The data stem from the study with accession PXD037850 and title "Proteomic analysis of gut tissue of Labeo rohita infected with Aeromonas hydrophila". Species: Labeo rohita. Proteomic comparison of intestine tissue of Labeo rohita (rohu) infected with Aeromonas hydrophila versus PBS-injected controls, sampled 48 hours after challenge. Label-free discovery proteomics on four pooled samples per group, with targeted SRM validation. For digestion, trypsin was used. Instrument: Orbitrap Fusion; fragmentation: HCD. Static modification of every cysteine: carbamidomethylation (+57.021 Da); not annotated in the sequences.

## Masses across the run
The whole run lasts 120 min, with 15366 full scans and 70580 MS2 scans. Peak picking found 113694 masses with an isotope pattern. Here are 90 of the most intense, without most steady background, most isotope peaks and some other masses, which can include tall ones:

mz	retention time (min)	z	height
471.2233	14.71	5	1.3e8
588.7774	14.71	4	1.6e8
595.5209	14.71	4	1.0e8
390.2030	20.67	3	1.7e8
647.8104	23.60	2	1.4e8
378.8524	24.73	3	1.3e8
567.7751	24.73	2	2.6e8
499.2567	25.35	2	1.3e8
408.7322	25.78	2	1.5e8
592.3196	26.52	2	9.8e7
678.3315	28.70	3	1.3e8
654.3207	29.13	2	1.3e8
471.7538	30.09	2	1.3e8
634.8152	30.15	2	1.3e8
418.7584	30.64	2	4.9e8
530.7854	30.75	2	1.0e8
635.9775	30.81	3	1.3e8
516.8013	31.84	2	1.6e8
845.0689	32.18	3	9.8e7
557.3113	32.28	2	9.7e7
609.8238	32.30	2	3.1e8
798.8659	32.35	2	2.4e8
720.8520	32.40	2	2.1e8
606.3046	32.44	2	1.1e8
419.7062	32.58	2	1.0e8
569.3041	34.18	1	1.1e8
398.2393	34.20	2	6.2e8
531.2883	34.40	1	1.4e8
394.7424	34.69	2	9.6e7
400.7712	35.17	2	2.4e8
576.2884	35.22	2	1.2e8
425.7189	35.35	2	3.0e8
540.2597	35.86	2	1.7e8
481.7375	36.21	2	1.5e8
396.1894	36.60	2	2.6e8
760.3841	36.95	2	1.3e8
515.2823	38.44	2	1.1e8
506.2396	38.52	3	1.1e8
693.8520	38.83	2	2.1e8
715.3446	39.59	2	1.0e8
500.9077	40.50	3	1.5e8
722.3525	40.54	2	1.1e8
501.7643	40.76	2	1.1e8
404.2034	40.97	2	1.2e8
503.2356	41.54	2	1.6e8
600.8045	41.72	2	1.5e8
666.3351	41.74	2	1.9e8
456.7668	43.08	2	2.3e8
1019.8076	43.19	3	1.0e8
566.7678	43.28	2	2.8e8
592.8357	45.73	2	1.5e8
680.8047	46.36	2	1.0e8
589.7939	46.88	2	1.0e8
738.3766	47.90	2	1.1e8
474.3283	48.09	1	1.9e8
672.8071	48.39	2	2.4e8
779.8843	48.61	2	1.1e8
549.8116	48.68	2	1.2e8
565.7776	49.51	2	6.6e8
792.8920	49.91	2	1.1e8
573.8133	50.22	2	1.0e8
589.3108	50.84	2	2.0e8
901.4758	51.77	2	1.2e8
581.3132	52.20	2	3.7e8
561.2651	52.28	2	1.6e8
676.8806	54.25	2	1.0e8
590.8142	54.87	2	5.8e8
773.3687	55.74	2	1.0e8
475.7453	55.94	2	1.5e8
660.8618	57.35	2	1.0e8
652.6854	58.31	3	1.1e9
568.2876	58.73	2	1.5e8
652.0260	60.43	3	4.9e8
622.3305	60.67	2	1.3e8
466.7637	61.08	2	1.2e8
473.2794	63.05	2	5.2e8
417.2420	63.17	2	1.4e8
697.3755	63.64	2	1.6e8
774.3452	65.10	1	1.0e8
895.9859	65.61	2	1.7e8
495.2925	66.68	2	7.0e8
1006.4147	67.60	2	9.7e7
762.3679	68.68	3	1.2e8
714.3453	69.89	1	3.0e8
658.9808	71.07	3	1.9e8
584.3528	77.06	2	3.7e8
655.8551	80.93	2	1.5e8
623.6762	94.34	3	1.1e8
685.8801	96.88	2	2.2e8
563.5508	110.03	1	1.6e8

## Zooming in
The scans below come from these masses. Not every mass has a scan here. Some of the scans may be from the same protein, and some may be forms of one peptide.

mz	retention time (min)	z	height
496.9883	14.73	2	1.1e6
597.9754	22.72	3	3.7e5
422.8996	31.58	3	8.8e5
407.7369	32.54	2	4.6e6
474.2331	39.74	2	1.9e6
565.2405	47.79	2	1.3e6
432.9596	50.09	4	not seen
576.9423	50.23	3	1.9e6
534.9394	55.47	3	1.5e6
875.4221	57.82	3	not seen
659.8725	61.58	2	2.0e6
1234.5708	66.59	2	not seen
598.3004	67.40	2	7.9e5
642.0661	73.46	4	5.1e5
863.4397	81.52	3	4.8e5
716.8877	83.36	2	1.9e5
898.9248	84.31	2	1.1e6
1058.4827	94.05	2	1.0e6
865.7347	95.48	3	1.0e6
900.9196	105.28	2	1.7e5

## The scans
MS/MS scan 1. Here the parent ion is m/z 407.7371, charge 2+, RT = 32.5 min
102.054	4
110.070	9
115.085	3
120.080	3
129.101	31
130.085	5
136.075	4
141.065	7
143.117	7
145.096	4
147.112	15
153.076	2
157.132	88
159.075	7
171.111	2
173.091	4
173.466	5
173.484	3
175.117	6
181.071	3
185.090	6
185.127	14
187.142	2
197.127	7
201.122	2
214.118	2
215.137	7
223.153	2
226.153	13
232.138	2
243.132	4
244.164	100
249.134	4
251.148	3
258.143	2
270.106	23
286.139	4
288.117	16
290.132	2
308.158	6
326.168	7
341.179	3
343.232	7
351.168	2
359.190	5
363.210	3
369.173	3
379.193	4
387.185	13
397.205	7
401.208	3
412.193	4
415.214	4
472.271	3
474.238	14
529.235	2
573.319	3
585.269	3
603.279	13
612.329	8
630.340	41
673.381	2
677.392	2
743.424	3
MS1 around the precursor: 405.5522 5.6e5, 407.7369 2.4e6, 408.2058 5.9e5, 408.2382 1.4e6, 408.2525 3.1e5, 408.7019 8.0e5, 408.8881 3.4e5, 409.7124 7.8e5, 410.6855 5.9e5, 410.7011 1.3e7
Ranking:
1) ALGTEVPK, probability 99%
Protein: Glutathione S-transferase theta-1 (H4Q32_019569, A0ABQ8LLD9)
Fragment assignments:
244.164	y2
157.132	a2
630.340	y6
129.101	y1-18
270.106	internal-GTE-18
288.117	internal-GTE
147.112	y1
185.127	b2
226.153	y2-18
387.185	internal-GTEV
612.329	y6-18
197.127	internal-VP
326.168	internal-EVP
159.075	internal-GT
143.117	internal-LG-28
343.232	y3
141.065	internal-GT-18
308.158	internal-EVP-18
130.085	y1-17
102.054	immonium E
573.319	y5
472.271	y4
363.210	y7-18(2+)
743.424	y7
171.111	internal-LG

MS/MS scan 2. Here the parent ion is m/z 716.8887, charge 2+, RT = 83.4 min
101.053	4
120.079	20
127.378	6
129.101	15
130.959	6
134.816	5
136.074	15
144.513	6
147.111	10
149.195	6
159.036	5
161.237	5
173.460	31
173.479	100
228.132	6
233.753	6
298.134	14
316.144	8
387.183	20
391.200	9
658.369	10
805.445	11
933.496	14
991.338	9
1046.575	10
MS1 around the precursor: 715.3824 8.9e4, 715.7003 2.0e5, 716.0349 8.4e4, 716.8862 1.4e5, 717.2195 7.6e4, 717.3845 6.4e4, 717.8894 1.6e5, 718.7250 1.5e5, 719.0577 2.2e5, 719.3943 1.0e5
Ranking:
1) DSIAIQFPEITAK, probability 99%
Protein: Stonustoxin subunit alpha (H4Q32_004493, A0ABQ8MYJ2)
Fragment assignments:
120.079	immonium F
387.183	b4
129.101	y1-18
933.496	y8
298.134	b3-18
805.445	y7
658.369	y6
1046.575	y9
147.111	y1
316.144	b3

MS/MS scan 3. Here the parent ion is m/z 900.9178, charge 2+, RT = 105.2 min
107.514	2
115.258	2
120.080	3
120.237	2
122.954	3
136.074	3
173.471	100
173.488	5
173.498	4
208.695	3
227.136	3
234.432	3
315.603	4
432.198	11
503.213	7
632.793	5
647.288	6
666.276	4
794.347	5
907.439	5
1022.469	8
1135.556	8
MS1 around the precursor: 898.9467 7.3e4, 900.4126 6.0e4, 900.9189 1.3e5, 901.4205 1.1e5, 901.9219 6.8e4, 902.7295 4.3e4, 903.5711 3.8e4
Ranking:
1) (ac)-ALEM(ox)YLDLFSQPCR, probability 99%
Protein: Glutathione S-transferase theta-1 (H4Q32_019569, A0ABQ8LLD9)
Fragment assignments:
432.198	y3
1022.469	y8
1135.556	y9
503.213	b4
647.288	y5
794.347	y6
907.439	y7
666.276	b5
227.136	b2
120.080	immonium F
136.074	immonium Y

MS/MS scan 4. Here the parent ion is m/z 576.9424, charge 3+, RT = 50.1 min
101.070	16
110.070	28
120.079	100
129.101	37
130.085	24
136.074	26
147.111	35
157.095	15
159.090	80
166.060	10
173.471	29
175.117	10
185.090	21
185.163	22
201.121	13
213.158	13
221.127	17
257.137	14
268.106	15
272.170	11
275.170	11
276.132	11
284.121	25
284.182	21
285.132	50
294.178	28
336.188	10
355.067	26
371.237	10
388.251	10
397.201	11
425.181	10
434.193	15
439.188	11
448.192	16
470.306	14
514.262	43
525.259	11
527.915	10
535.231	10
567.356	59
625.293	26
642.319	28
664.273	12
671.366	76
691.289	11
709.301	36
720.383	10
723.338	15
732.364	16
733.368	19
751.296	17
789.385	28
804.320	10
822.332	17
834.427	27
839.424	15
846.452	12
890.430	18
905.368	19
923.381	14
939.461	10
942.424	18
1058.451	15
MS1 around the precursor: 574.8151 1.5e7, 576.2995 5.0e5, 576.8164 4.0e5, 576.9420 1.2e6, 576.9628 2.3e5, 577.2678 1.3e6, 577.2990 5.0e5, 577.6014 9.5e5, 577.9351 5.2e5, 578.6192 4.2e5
Ranking:
1) FHTADHWYPADLQK, probability 99%
Protein: Glutathione S-transferase theta-1 (H4Q32_019569, A0ABQ8LLD9)
Fragment assignments:
120.079	immonium F
159.090	immonium W
671.366	y6
285.132	b2
129.101	y1-18
709.301	b6
147.111	y1
110.070	immonium H
834.427	y7
136.074	immonium Y
284.121	internal-PAD
130.085	y1-17
101.070	immonium Q
448.192	b7(2+)
257.137	a2
691.289	b6-18
439.188	b7-18(2+)
275.170	y2
397.201	internal-PADL
525.259	internal-PADLQ
388.251	y3
336.188	y6(2+)
527.915	y13(3+)

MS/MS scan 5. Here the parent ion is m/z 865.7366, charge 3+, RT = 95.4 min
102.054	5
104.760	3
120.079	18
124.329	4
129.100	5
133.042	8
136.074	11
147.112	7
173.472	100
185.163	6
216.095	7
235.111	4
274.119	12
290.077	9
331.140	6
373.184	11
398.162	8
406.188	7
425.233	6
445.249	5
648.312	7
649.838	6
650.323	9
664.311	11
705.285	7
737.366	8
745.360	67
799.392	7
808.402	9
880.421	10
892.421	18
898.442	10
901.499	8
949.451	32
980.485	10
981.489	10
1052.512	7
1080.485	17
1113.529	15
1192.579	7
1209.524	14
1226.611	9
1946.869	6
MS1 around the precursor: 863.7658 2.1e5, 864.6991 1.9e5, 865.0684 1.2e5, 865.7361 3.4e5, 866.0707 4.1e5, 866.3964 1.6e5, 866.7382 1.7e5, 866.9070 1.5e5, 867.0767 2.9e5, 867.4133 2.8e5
Ranking:
1) APVLDDSTVSQLCEMGFPLEACR, probability 99%
Protein: Ubiquitin carboxyl-terminal hydrolase (ROHU_019465, A0A498N1H3)
Fragment assignments:
745.360	y6
949.451	y8
120.079	immonium F
892.421	y7
1080.485	y9
1113.529	b11
1209.524	y10
274.119	internal-LC
373.184	y6(2+)
898.442	b9
880.421	b9-18
290.077	internal-CE
1226.611	b12
133.042	immonium C(cam)
406.188	y3
216.095	internal-SQ
799.392	b8
648.312	y5
425.233	internal-PVLD
102.054	immonium E

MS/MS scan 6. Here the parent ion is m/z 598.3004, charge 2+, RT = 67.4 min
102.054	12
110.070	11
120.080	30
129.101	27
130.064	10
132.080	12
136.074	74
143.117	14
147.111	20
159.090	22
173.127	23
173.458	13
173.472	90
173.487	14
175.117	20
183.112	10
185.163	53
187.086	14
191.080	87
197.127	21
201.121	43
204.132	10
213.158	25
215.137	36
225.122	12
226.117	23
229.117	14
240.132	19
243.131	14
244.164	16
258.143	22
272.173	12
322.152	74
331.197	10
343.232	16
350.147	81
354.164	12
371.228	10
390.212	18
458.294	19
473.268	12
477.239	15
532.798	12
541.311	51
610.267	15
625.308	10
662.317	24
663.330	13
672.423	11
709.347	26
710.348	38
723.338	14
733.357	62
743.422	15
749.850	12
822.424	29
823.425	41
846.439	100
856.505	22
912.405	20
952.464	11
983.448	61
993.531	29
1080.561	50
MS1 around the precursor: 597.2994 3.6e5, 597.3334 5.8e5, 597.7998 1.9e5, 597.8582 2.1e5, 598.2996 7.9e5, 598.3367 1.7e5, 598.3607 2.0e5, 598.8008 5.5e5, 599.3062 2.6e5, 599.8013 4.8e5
Ranking:
1) YWIAANSWGK, probability 99%
Protein: Tubulointerstitial nephritis antigen-like protein (ROHU_020718, A0A498MW04)
Fragment assignments:
846.439	y8
350.147	b2
322.152	a2
136.074	immonium Y
733.357	y7
129.101	y1-18
662.317	y6
159.090	immonium W
147.111	y1
390.212	y3
477.239	y4
204.132	y2

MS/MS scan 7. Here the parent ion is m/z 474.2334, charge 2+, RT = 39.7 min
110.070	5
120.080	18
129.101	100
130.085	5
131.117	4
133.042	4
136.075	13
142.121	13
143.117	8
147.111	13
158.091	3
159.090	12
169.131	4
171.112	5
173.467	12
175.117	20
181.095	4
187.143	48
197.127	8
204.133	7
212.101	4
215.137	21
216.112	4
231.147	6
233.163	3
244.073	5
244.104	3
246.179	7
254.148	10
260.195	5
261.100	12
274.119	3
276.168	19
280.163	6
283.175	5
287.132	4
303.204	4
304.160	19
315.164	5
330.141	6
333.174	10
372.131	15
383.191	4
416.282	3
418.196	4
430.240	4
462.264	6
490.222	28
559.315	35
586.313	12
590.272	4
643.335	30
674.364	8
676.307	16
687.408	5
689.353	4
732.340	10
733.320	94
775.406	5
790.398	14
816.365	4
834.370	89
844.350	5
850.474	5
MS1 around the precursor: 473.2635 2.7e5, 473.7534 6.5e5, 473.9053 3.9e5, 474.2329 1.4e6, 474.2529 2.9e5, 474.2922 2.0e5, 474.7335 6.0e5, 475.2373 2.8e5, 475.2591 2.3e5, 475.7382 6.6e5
Ranking:
1) ITGWGEER, probability 99%
Protein: Tubulointerstitial nephritis antigen-like protein (ROHU_020718, A0A498MW04)
Fragment assignments:
733.320	y6
834.370	y7
187.143	a2
490.222	y4
215.137	b2
175.117	y1
304.160	y2
676.307	y5
159.090	immonium W
254.148	b3-18
197.127	b2-18
330.141	y5-17(2+)
216.112	internal-GW-28
816.365	y7-18
287.132	y2-17
244.104	internal-GW
158.091	y1-17

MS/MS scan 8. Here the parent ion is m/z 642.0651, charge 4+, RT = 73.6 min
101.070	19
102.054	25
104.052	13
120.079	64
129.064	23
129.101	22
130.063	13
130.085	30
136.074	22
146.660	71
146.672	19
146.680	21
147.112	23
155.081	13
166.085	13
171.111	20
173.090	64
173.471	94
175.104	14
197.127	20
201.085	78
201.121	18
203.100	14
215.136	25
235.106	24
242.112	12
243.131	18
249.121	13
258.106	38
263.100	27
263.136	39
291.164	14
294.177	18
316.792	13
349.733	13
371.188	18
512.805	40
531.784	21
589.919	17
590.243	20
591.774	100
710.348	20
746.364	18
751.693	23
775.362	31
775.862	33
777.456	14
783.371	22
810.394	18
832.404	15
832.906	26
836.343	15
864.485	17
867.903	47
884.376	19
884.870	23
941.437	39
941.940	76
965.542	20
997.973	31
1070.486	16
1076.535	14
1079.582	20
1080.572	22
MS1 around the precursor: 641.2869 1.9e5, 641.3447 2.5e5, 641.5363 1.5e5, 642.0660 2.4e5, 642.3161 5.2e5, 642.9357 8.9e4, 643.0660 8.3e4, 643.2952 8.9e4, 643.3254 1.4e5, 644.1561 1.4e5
Ranking:
1) AEIGAELFDEAHQGILHCQEAVK, probability 90%
Protein: Glutathione S-transferase theta-1 (H4Q32_019569, A0ABQ8LLD9)
Fragment assignments:
201.085	b2
941.940	y16(2+)+i
173.090	a2
120.079	immonium F
867.903	y15(2+)
941.437	y16(2+)
258.106	internal-GAE
997.973	y17(2+)
130.085	y1-17
102.054	immonium E
147.112	y1
129.101	y1-18
710.348	y12(2+)
101.070	immonium Q
371.188	b4
810.394	y14(2+)

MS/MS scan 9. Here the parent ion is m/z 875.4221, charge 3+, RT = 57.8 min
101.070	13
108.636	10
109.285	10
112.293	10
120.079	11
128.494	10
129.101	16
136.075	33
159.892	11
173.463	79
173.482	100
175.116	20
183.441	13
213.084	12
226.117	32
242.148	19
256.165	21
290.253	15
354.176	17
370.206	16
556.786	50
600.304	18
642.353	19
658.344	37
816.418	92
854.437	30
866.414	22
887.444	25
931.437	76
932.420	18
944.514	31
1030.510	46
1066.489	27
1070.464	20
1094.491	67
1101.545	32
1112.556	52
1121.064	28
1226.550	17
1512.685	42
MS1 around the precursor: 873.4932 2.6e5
Ranking:
1) RGVVTEECYPFSSPQQTPAEVSR, probability 90%
Protein: Tubulointerstitial nephritis antigen-like protein (ROHU_020718, A0A498MW04)
Fragment assignments:
931.437	b8
1094.491	b9
1112.556	y10
556.786	y10(2+)
1512.685	b13
658.344	y6
136.075	immonium Y
1066.489	a9
887.444	y8
256.165	internal-GVV
175.116	y1
642.353	b6
600.304	y11(2+)
354.176	internal-PQQ
101.070	immonium Q
120.079	immonium F

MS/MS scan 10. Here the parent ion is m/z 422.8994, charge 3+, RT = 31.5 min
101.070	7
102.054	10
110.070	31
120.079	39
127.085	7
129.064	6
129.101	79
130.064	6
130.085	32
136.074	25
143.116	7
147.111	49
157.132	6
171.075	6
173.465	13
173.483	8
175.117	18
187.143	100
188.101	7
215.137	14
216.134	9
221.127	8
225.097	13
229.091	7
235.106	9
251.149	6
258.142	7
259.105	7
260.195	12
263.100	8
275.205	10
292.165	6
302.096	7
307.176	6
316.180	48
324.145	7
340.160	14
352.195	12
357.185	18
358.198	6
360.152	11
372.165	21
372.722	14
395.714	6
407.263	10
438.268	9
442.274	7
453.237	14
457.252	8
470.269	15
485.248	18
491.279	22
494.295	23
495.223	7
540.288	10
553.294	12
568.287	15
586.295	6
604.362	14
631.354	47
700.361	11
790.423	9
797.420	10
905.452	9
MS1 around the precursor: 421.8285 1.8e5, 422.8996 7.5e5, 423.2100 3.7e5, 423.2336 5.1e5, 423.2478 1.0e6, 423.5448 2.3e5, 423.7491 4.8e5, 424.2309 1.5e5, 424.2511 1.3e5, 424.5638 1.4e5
Ranking:
1) KNNIPFDYKK, probability 99%
Protein: Glutathione S-transferase theta-1 (H4Q32_019569, A0ABQ8LLD9)
Fragment assignments:
129.101	y1-18
147.111	y1
120.079	immonium F
130.085	y1-17
136.074	immonium Y
357.185	b3
470.269	b4
453.237	b4-17
340.160	b3-17
553.294	y4
700.361	y5
360.152	internal-PFD
797.420	y6
275.205	y2
438.268	y3
442.274	a4
Probably mixed in: NTFDGEISKEK/3 at m/z 423.21, with y4 491.279, y5 604.362, y7 790.423, y8 905.452

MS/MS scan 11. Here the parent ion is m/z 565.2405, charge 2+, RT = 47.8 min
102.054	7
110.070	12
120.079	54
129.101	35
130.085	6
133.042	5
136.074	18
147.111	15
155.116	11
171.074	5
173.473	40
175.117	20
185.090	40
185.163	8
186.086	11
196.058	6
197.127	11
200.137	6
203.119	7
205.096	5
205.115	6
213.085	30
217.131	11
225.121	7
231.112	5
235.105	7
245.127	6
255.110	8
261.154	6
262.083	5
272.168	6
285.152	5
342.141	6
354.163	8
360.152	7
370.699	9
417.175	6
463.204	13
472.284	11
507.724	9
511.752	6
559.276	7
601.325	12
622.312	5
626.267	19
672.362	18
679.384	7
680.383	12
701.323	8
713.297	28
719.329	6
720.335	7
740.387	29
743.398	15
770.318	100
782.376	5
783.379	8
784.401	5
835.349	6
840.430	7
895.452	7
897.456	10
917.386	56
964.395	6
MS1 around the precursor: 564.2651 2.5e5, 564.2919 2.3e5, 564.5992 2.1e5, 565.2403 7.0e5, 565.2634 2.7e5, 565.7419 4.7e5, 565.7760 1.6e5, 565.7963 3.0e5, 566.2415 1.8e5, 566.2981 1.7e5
Ranking:
1) DPFGSYCQR, probability 99%
Protein: Tubulointerstitial nephritis antigen-like protein (ROHU_020718, A0A498MW04)
Fragment assignments:
770.318	y6
917.386	y7
120.079	immonium F
185.090	a2
213.085	b2
713.297	y5
175.117	y1
626.267	y4
136.074	immonium Y
463.204	y3
217.131	internal-PF-28
507.724	y8(2+)
360.152	b3
342.141	b3-18
245.127	internal-PF
417.175	b4
133.042	immonium C(cam)
205.096	internal-FG

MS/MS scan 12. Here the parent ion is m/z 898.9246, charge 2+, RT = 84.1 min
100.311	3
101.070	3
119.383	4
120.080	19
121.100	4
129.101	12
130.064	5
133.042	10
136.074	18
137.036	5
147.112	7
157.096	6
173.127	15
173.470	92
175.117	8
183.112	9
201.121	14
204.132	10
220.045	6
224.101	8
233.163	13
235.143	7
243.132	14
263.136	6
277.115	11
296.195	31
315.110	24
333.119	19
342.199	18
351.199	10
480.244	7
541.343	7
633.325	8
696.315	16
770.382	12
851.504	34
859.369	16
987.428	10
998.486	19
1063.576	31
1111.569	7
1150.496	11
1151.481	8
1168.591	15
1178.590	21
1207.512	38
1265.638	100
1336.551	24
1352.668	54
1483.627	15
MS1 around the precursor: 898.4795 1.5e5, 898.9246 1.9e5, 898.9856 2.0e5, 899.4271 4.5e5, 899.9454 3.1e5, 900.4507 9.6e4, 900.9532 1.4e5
Ranking:
1) ISLFEGYQYSEEFGK, probability 99%
Protein: Glutathione S-transferase theta-1 (H4Q32_019569, A0ABQ8LLD9)
Fragment assignments:
1207.512	y10
296.195	b3-18
1336.551	y11
120.080	immonium F
136.074	immonium Y
859.369	y7
696.315	y6
173.127	a2
1483.627	y12
201.121	b2
129.101	y1-18
1150.496	y9
987.428	y8
351.199	y3
204.132	y2
183.112	b2-18
480.244	y4
147.112	y1
101.070	immonium Q
Probably mixed in: ELVYIDPDPNVPVGLR/2 at m/z 898.48, with y1 175.117, b2 243.132, b3 342.199, y5 541.343, y8 851.504, y10 1063.576, b12 1352.668

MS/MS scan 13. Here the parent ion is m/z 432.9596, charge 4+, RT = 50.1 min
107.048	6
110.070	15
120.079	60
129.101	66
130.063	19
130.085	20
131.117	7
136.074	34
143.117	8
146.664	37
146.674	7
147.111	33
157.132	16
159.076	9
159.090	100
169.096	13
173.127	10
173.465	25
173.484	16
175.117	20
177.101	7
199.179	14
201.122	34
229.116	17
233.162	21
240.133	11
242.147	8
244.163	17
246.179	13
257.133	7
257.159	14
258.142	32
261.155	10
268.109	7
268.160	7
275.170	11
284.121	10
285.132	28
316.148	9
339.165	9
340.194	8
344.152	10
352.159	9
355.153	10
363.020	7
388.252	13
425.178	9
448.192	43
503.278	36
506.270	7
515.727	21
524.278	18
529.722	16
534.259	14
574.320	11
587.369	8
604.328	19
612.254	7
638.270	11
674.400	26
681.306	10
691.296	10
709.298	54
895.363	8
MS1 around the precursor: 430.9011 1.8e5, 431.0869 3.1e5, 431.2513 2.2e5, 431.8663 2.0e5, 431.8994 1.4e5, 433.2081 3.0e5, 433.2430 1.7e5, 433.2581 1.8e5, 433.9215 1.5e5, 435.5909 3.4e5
Same neutral mass as scan 4, in a different charge state and at about the same time. Recurring here: scan 4's b2, b6, b7(2+), y1, y2 and y3.
Ranking:
1) FHTADHWYPADLQK, probability 99%
Protein: Glutathione S-transferase theta-1 (H4Q32_019569, A0ABQ8LLD9)
Fragment assignments:
159.090	immonium W
129.101	y1-18
120.079	immonium F
709.298	b6
448.192	b7(2+)
503.278	y4
136.074	immonium Y
201.122	internal-DL-28
147.111	y1
258.142	y2-17
285.132	b2
130.085	y1-17
229.116	internal-DL
529.722	b8(2+)
110.070	immonium H
257.159	y2-18
388.252	y3
169.096	internal-PA
275.170	y2
574.320	y5
681.306	a6
284.121	internal-PAD
355.153	b6(2+)
425.178	internal-HTAD
242.147	internal-LQ

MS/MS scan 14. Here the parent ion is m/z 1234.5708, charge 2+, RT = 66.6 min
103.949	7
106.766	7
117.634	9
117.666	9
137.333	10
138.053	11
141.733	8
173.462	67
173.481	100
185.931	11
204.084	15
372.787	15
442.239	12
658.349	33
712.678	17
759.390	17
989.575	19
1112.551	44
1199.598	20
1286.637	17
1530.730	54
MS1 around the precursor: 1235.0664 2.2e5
Ranking:
1) GVVTEECYPFSSPQQTPAEVSR, probability 90%
Protein: Tubulointerstitial nephritis antigen-like protein (ROHU_020718, A0A498MW04)
Fragment assignments:
1530.730	y14
1112.551	y10
658.349	y6
1199.598	y11
759.390	y7
1286.637	y12

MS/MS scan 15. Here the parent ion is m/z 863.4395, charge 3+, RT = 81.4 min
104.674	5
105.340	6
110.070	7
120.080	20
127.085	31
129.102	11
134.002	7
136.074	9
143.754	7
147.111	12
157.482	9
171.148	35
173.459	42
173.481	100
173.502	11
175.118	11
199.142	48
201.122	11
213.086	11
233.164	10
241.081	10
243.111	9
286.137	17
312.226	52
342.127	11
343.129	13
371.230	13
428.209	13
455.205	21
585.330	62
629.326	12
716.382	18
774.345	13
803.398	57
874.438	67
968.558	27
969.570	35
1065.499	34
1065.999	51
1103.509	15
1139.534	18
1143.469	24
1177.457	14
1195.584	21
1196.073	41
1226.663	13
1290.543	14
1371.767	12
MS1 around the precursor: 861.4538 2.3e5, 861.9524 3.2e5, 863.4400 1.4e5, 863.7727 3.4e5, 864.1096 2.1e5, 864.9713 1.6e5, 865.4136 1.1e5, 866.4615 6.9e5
Ranking:
1) VVLFPDRQEVTSDDLASMPDVVR, probability 90%
Protein: Ubiquitin carboxyl-terminal hydrolase (ROHU_019465, A0A498N1H3)
Fragment assignments:
874.438	y8
585.330	y5
803.398	y7
312.226	b3
1065.999	y19(2+)+i
199.142	b2
171.148	a2
1065.499	y19(2+)
1195.584	y21(2+)
120.080	immonium F
175.118	y1

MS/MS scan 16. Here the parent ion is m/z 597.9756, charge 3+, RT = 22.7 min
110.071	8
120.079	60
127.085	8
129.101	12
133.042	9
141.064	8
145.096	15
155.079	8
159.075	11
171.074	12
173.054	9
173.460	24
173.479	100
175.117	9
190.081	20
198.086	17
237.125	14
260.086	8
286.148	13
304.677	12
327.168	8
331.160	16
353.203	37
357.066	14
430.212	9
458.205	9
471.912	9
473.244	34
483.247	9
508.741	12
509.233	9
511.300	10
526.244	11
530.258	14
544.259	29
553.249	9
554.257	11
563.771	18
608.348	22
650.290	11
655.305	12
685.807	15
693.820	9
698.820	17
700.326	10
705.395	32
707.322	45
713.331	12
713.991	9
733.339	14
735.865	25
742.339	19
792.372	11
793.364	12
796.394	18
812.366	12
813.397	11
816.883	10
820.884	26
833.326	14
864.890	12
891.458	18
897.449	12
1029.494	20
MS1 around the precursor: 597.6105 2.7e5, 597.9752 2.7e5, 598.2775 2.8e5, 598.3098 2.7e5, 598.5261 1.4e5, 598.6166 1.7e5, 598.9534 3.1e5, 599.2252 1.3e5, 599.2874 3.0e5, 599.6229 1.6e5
Ranking:
1) RREEAESTGAPPPAAPR, probability 90%
Protein: Ubiquitin carboxyl-terminal hydrolase (ROHU_019465, A0A498N1H3)
Fragment assignments:
353.203	y7(2+)
705.395	y7
544.259	b10(2+)
608.348	y6
286.148	b4(2+)
508.741	b9(2+)
304.677	y6(2+)
554.257	b4-17
511.300	y5
175.117	y1

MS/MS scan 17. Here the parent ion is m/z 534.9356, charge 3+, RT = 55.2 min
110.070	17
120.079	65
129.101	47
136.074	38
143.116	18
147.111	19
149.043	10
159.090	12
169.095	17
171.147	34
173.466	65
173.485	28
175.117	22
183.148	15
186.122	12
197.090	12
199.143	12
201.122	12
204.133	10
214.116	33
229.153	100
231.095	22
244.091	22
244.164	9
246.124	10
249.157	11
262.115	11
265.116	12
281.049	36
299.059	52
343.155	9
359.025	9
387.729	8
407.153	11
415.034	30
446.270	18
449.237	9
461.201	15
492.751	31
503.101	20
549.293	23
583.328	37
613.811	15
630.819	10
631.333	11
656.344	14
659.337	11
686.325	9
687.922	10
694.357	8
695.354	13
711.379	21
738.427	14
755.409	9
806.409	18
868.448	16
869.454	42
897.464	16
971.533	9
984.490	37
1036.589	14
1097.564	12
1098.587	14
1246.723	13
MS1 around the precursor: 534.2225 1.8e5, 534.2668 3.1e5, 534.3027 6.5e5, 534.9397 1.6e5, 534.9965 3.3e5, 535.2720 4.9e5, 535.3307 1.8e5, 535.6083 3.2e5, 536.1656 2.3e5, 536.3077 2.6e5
Ranking:
1) VNEYLSWQHSAIR, probability 90%
Protein: Glutathione S-transferase theta-1 (H4Q32_019569, A0ABQ8LLD9)
Fragment assignments:
136.074	immonium Y
583.328	y5
984.490	y8
214.116	b2
492.751	y8(2+)
549.293	y9(2+)
175.117	y1
711.379	y6
446.270	y4
110.070	immonium H
897.464	y7
695.354	y11(2+)
159.090	immonium W
186.122	a2
1097.564	y9
197.090	b2-17
407.153	internal-NEY
630.819	y10(2+)
449.237	y7(2+)
686.325	y11-18(2+)
343.155	b3
694.357	y6-17

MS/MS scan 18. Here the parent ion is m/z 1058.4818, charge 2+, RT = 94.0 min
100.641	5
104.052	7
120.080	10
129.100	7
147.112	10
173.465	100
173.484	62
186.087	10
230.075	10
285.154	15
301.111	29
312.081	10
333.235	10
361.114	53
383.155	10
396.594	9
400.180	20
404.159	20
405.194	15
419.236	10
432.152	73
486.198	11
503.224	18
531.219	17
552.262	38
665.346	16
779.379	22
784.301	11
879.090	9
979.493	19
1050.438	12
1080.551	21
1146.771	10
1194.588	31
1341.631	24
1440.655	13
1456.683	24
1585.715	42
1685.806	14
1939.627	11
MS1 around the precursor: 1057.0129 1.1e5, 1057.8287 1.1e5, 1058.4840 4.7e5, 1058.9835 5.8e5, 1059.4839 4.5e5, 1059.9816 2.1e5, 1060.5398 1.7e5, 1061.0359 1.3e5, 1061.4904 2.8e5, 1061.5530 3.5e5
Ranking:
1) MDNAVEDFNTSLNLFEEK, probability 99%
Protein: Glutathione S-transferase theta-1 (H4Q32_019569, A0ABQ8LLD9)
Fragment assignments:
432.152	b4
361.114	b3
1585.715	y13
552.262	y4
1194.588	y10
301.111	internal-DNA
1456.683	y12
779.379	y6
1080.551	y9
404.159	a4
400.180	internal-DNAV
979.493	y8
503.224	a5
531.219	b5
665.346	y5
285.154	internal-NAV
405.194	y3
147.112	y1
120.080	immonium F
230.075	internal-DN
186.087	internal-NA
129.100	y1-18
104.052	immonium M

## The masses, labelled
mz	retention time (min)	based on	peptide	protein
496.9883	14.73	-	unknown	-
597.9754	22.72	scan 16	RREEAESTGAPPPAAPR	Ubiquitin carboxyl-terminal hydrolase (A0A498N1H3)
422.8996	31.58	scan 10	KNNIPFDYKK	Glutathione S-transferase theta-1 (A0ABQ8LLD9)
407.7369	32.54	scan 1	ALGTEVPK	Glutathione S-transferase theta-1 (A0ABQ8LLD9)
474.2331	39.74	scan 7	ITGWGEER	Tubulointerstitial nephritis antigen-like protein (A0A498MW04)
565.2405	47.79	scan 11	DPFGSYCQR	Tubulointerstitial nephritis antigen-like protein (A0A498MW04)
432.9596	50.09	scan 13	FHTADHWYPADLQK	Glutathione S-transferase theta-1 (A0ABQ8LLD9)
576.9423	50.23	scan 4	FHTADHWYPADLQK	Glutathione S-transferase theta-1 (A0ABQ8LLD9)
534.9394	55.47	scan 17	VNEYLSWQHSAIR	Glutathione S-transferase theta-1 (A0ABQ8LLD9)
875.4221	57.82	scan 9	RGVVTEECYPFSSPQQTPAEVSR	Tubulointerstitial nephritis antigen-like protein (A0A498MW04)
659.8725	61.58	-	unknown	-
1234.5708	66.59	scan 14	GVVTEECYPFSSPQQTPAEVSR	Tubulointerstitial nephritis antigen-like protein (A0A498MW04)
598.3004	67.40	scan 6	YWIAANSWGK	Tubulointerstitial nephritis antigen-like protein (A0A498MW04)
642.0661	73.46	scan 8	AEIGAELFDEAHQGILHCQEAVK	Glutathione S-transferase theta-1 (A0ABQ8LLD9)
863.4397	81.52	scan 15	VVLFPDRQEVTSDDLASMPDVVR	Ubiquitin carboxyl-terminal hydrolase (A0A498N1H3)
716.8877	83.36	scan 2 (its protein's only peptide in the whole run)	DSIAIQFPEITAK	Stonustoxin subunit alpha (A0ABQ8MYJ2) (rests on one peptide)
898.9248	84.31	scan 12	ISLFEGYQYSEEFGK	Glutathione S-transferase theta-1 (A0ABQ8LLD9)
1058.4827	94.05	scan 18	MDNAVEDFNTSLNLFEEK	Glutathione S-transferase theta-1 (A0ABQ8LLD9)
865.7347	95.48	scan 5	APVLDDSTVSQLCEMGFPLEACR	Ubiquitin carboxyl-terminal hydrolase (A0A498N1H3)
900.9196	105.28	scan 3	(ac)-ALEM(ox)YLDLFSQPCR	Glutathione S-transferase theta-1 (A0ABQ8LLD9)

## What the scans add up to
- Scans 1, 3, 4, 8, 10, 12, 13, 17 and 18: 8 peptides of Glutathione S-transferase theta-1 (H4Q32_019569, A0ABQ8LLD9). These scans cover residues 2-15, 23-47, 78-91, 95-107, 123-130, 133-150 and 200-222 of its 242 residues.
- Scans 5, 15 and 16: 3 peptides of Ubiquitin carboxyl-terminal hydrolase (ROHU_019465, A0A498N1H3). These scans cover residues 120-142, 507-523 and 630-652 of its 817 residues.
- Scans 6, 7, 9, 11 and 14: 5 peptides of Tubulointerstitial nephritis antigen-like protein (ROHU_020718, A0A498MW04). These scans cover residues 44-52, 286-308, 404-411 and 420-429 of its 472 residues.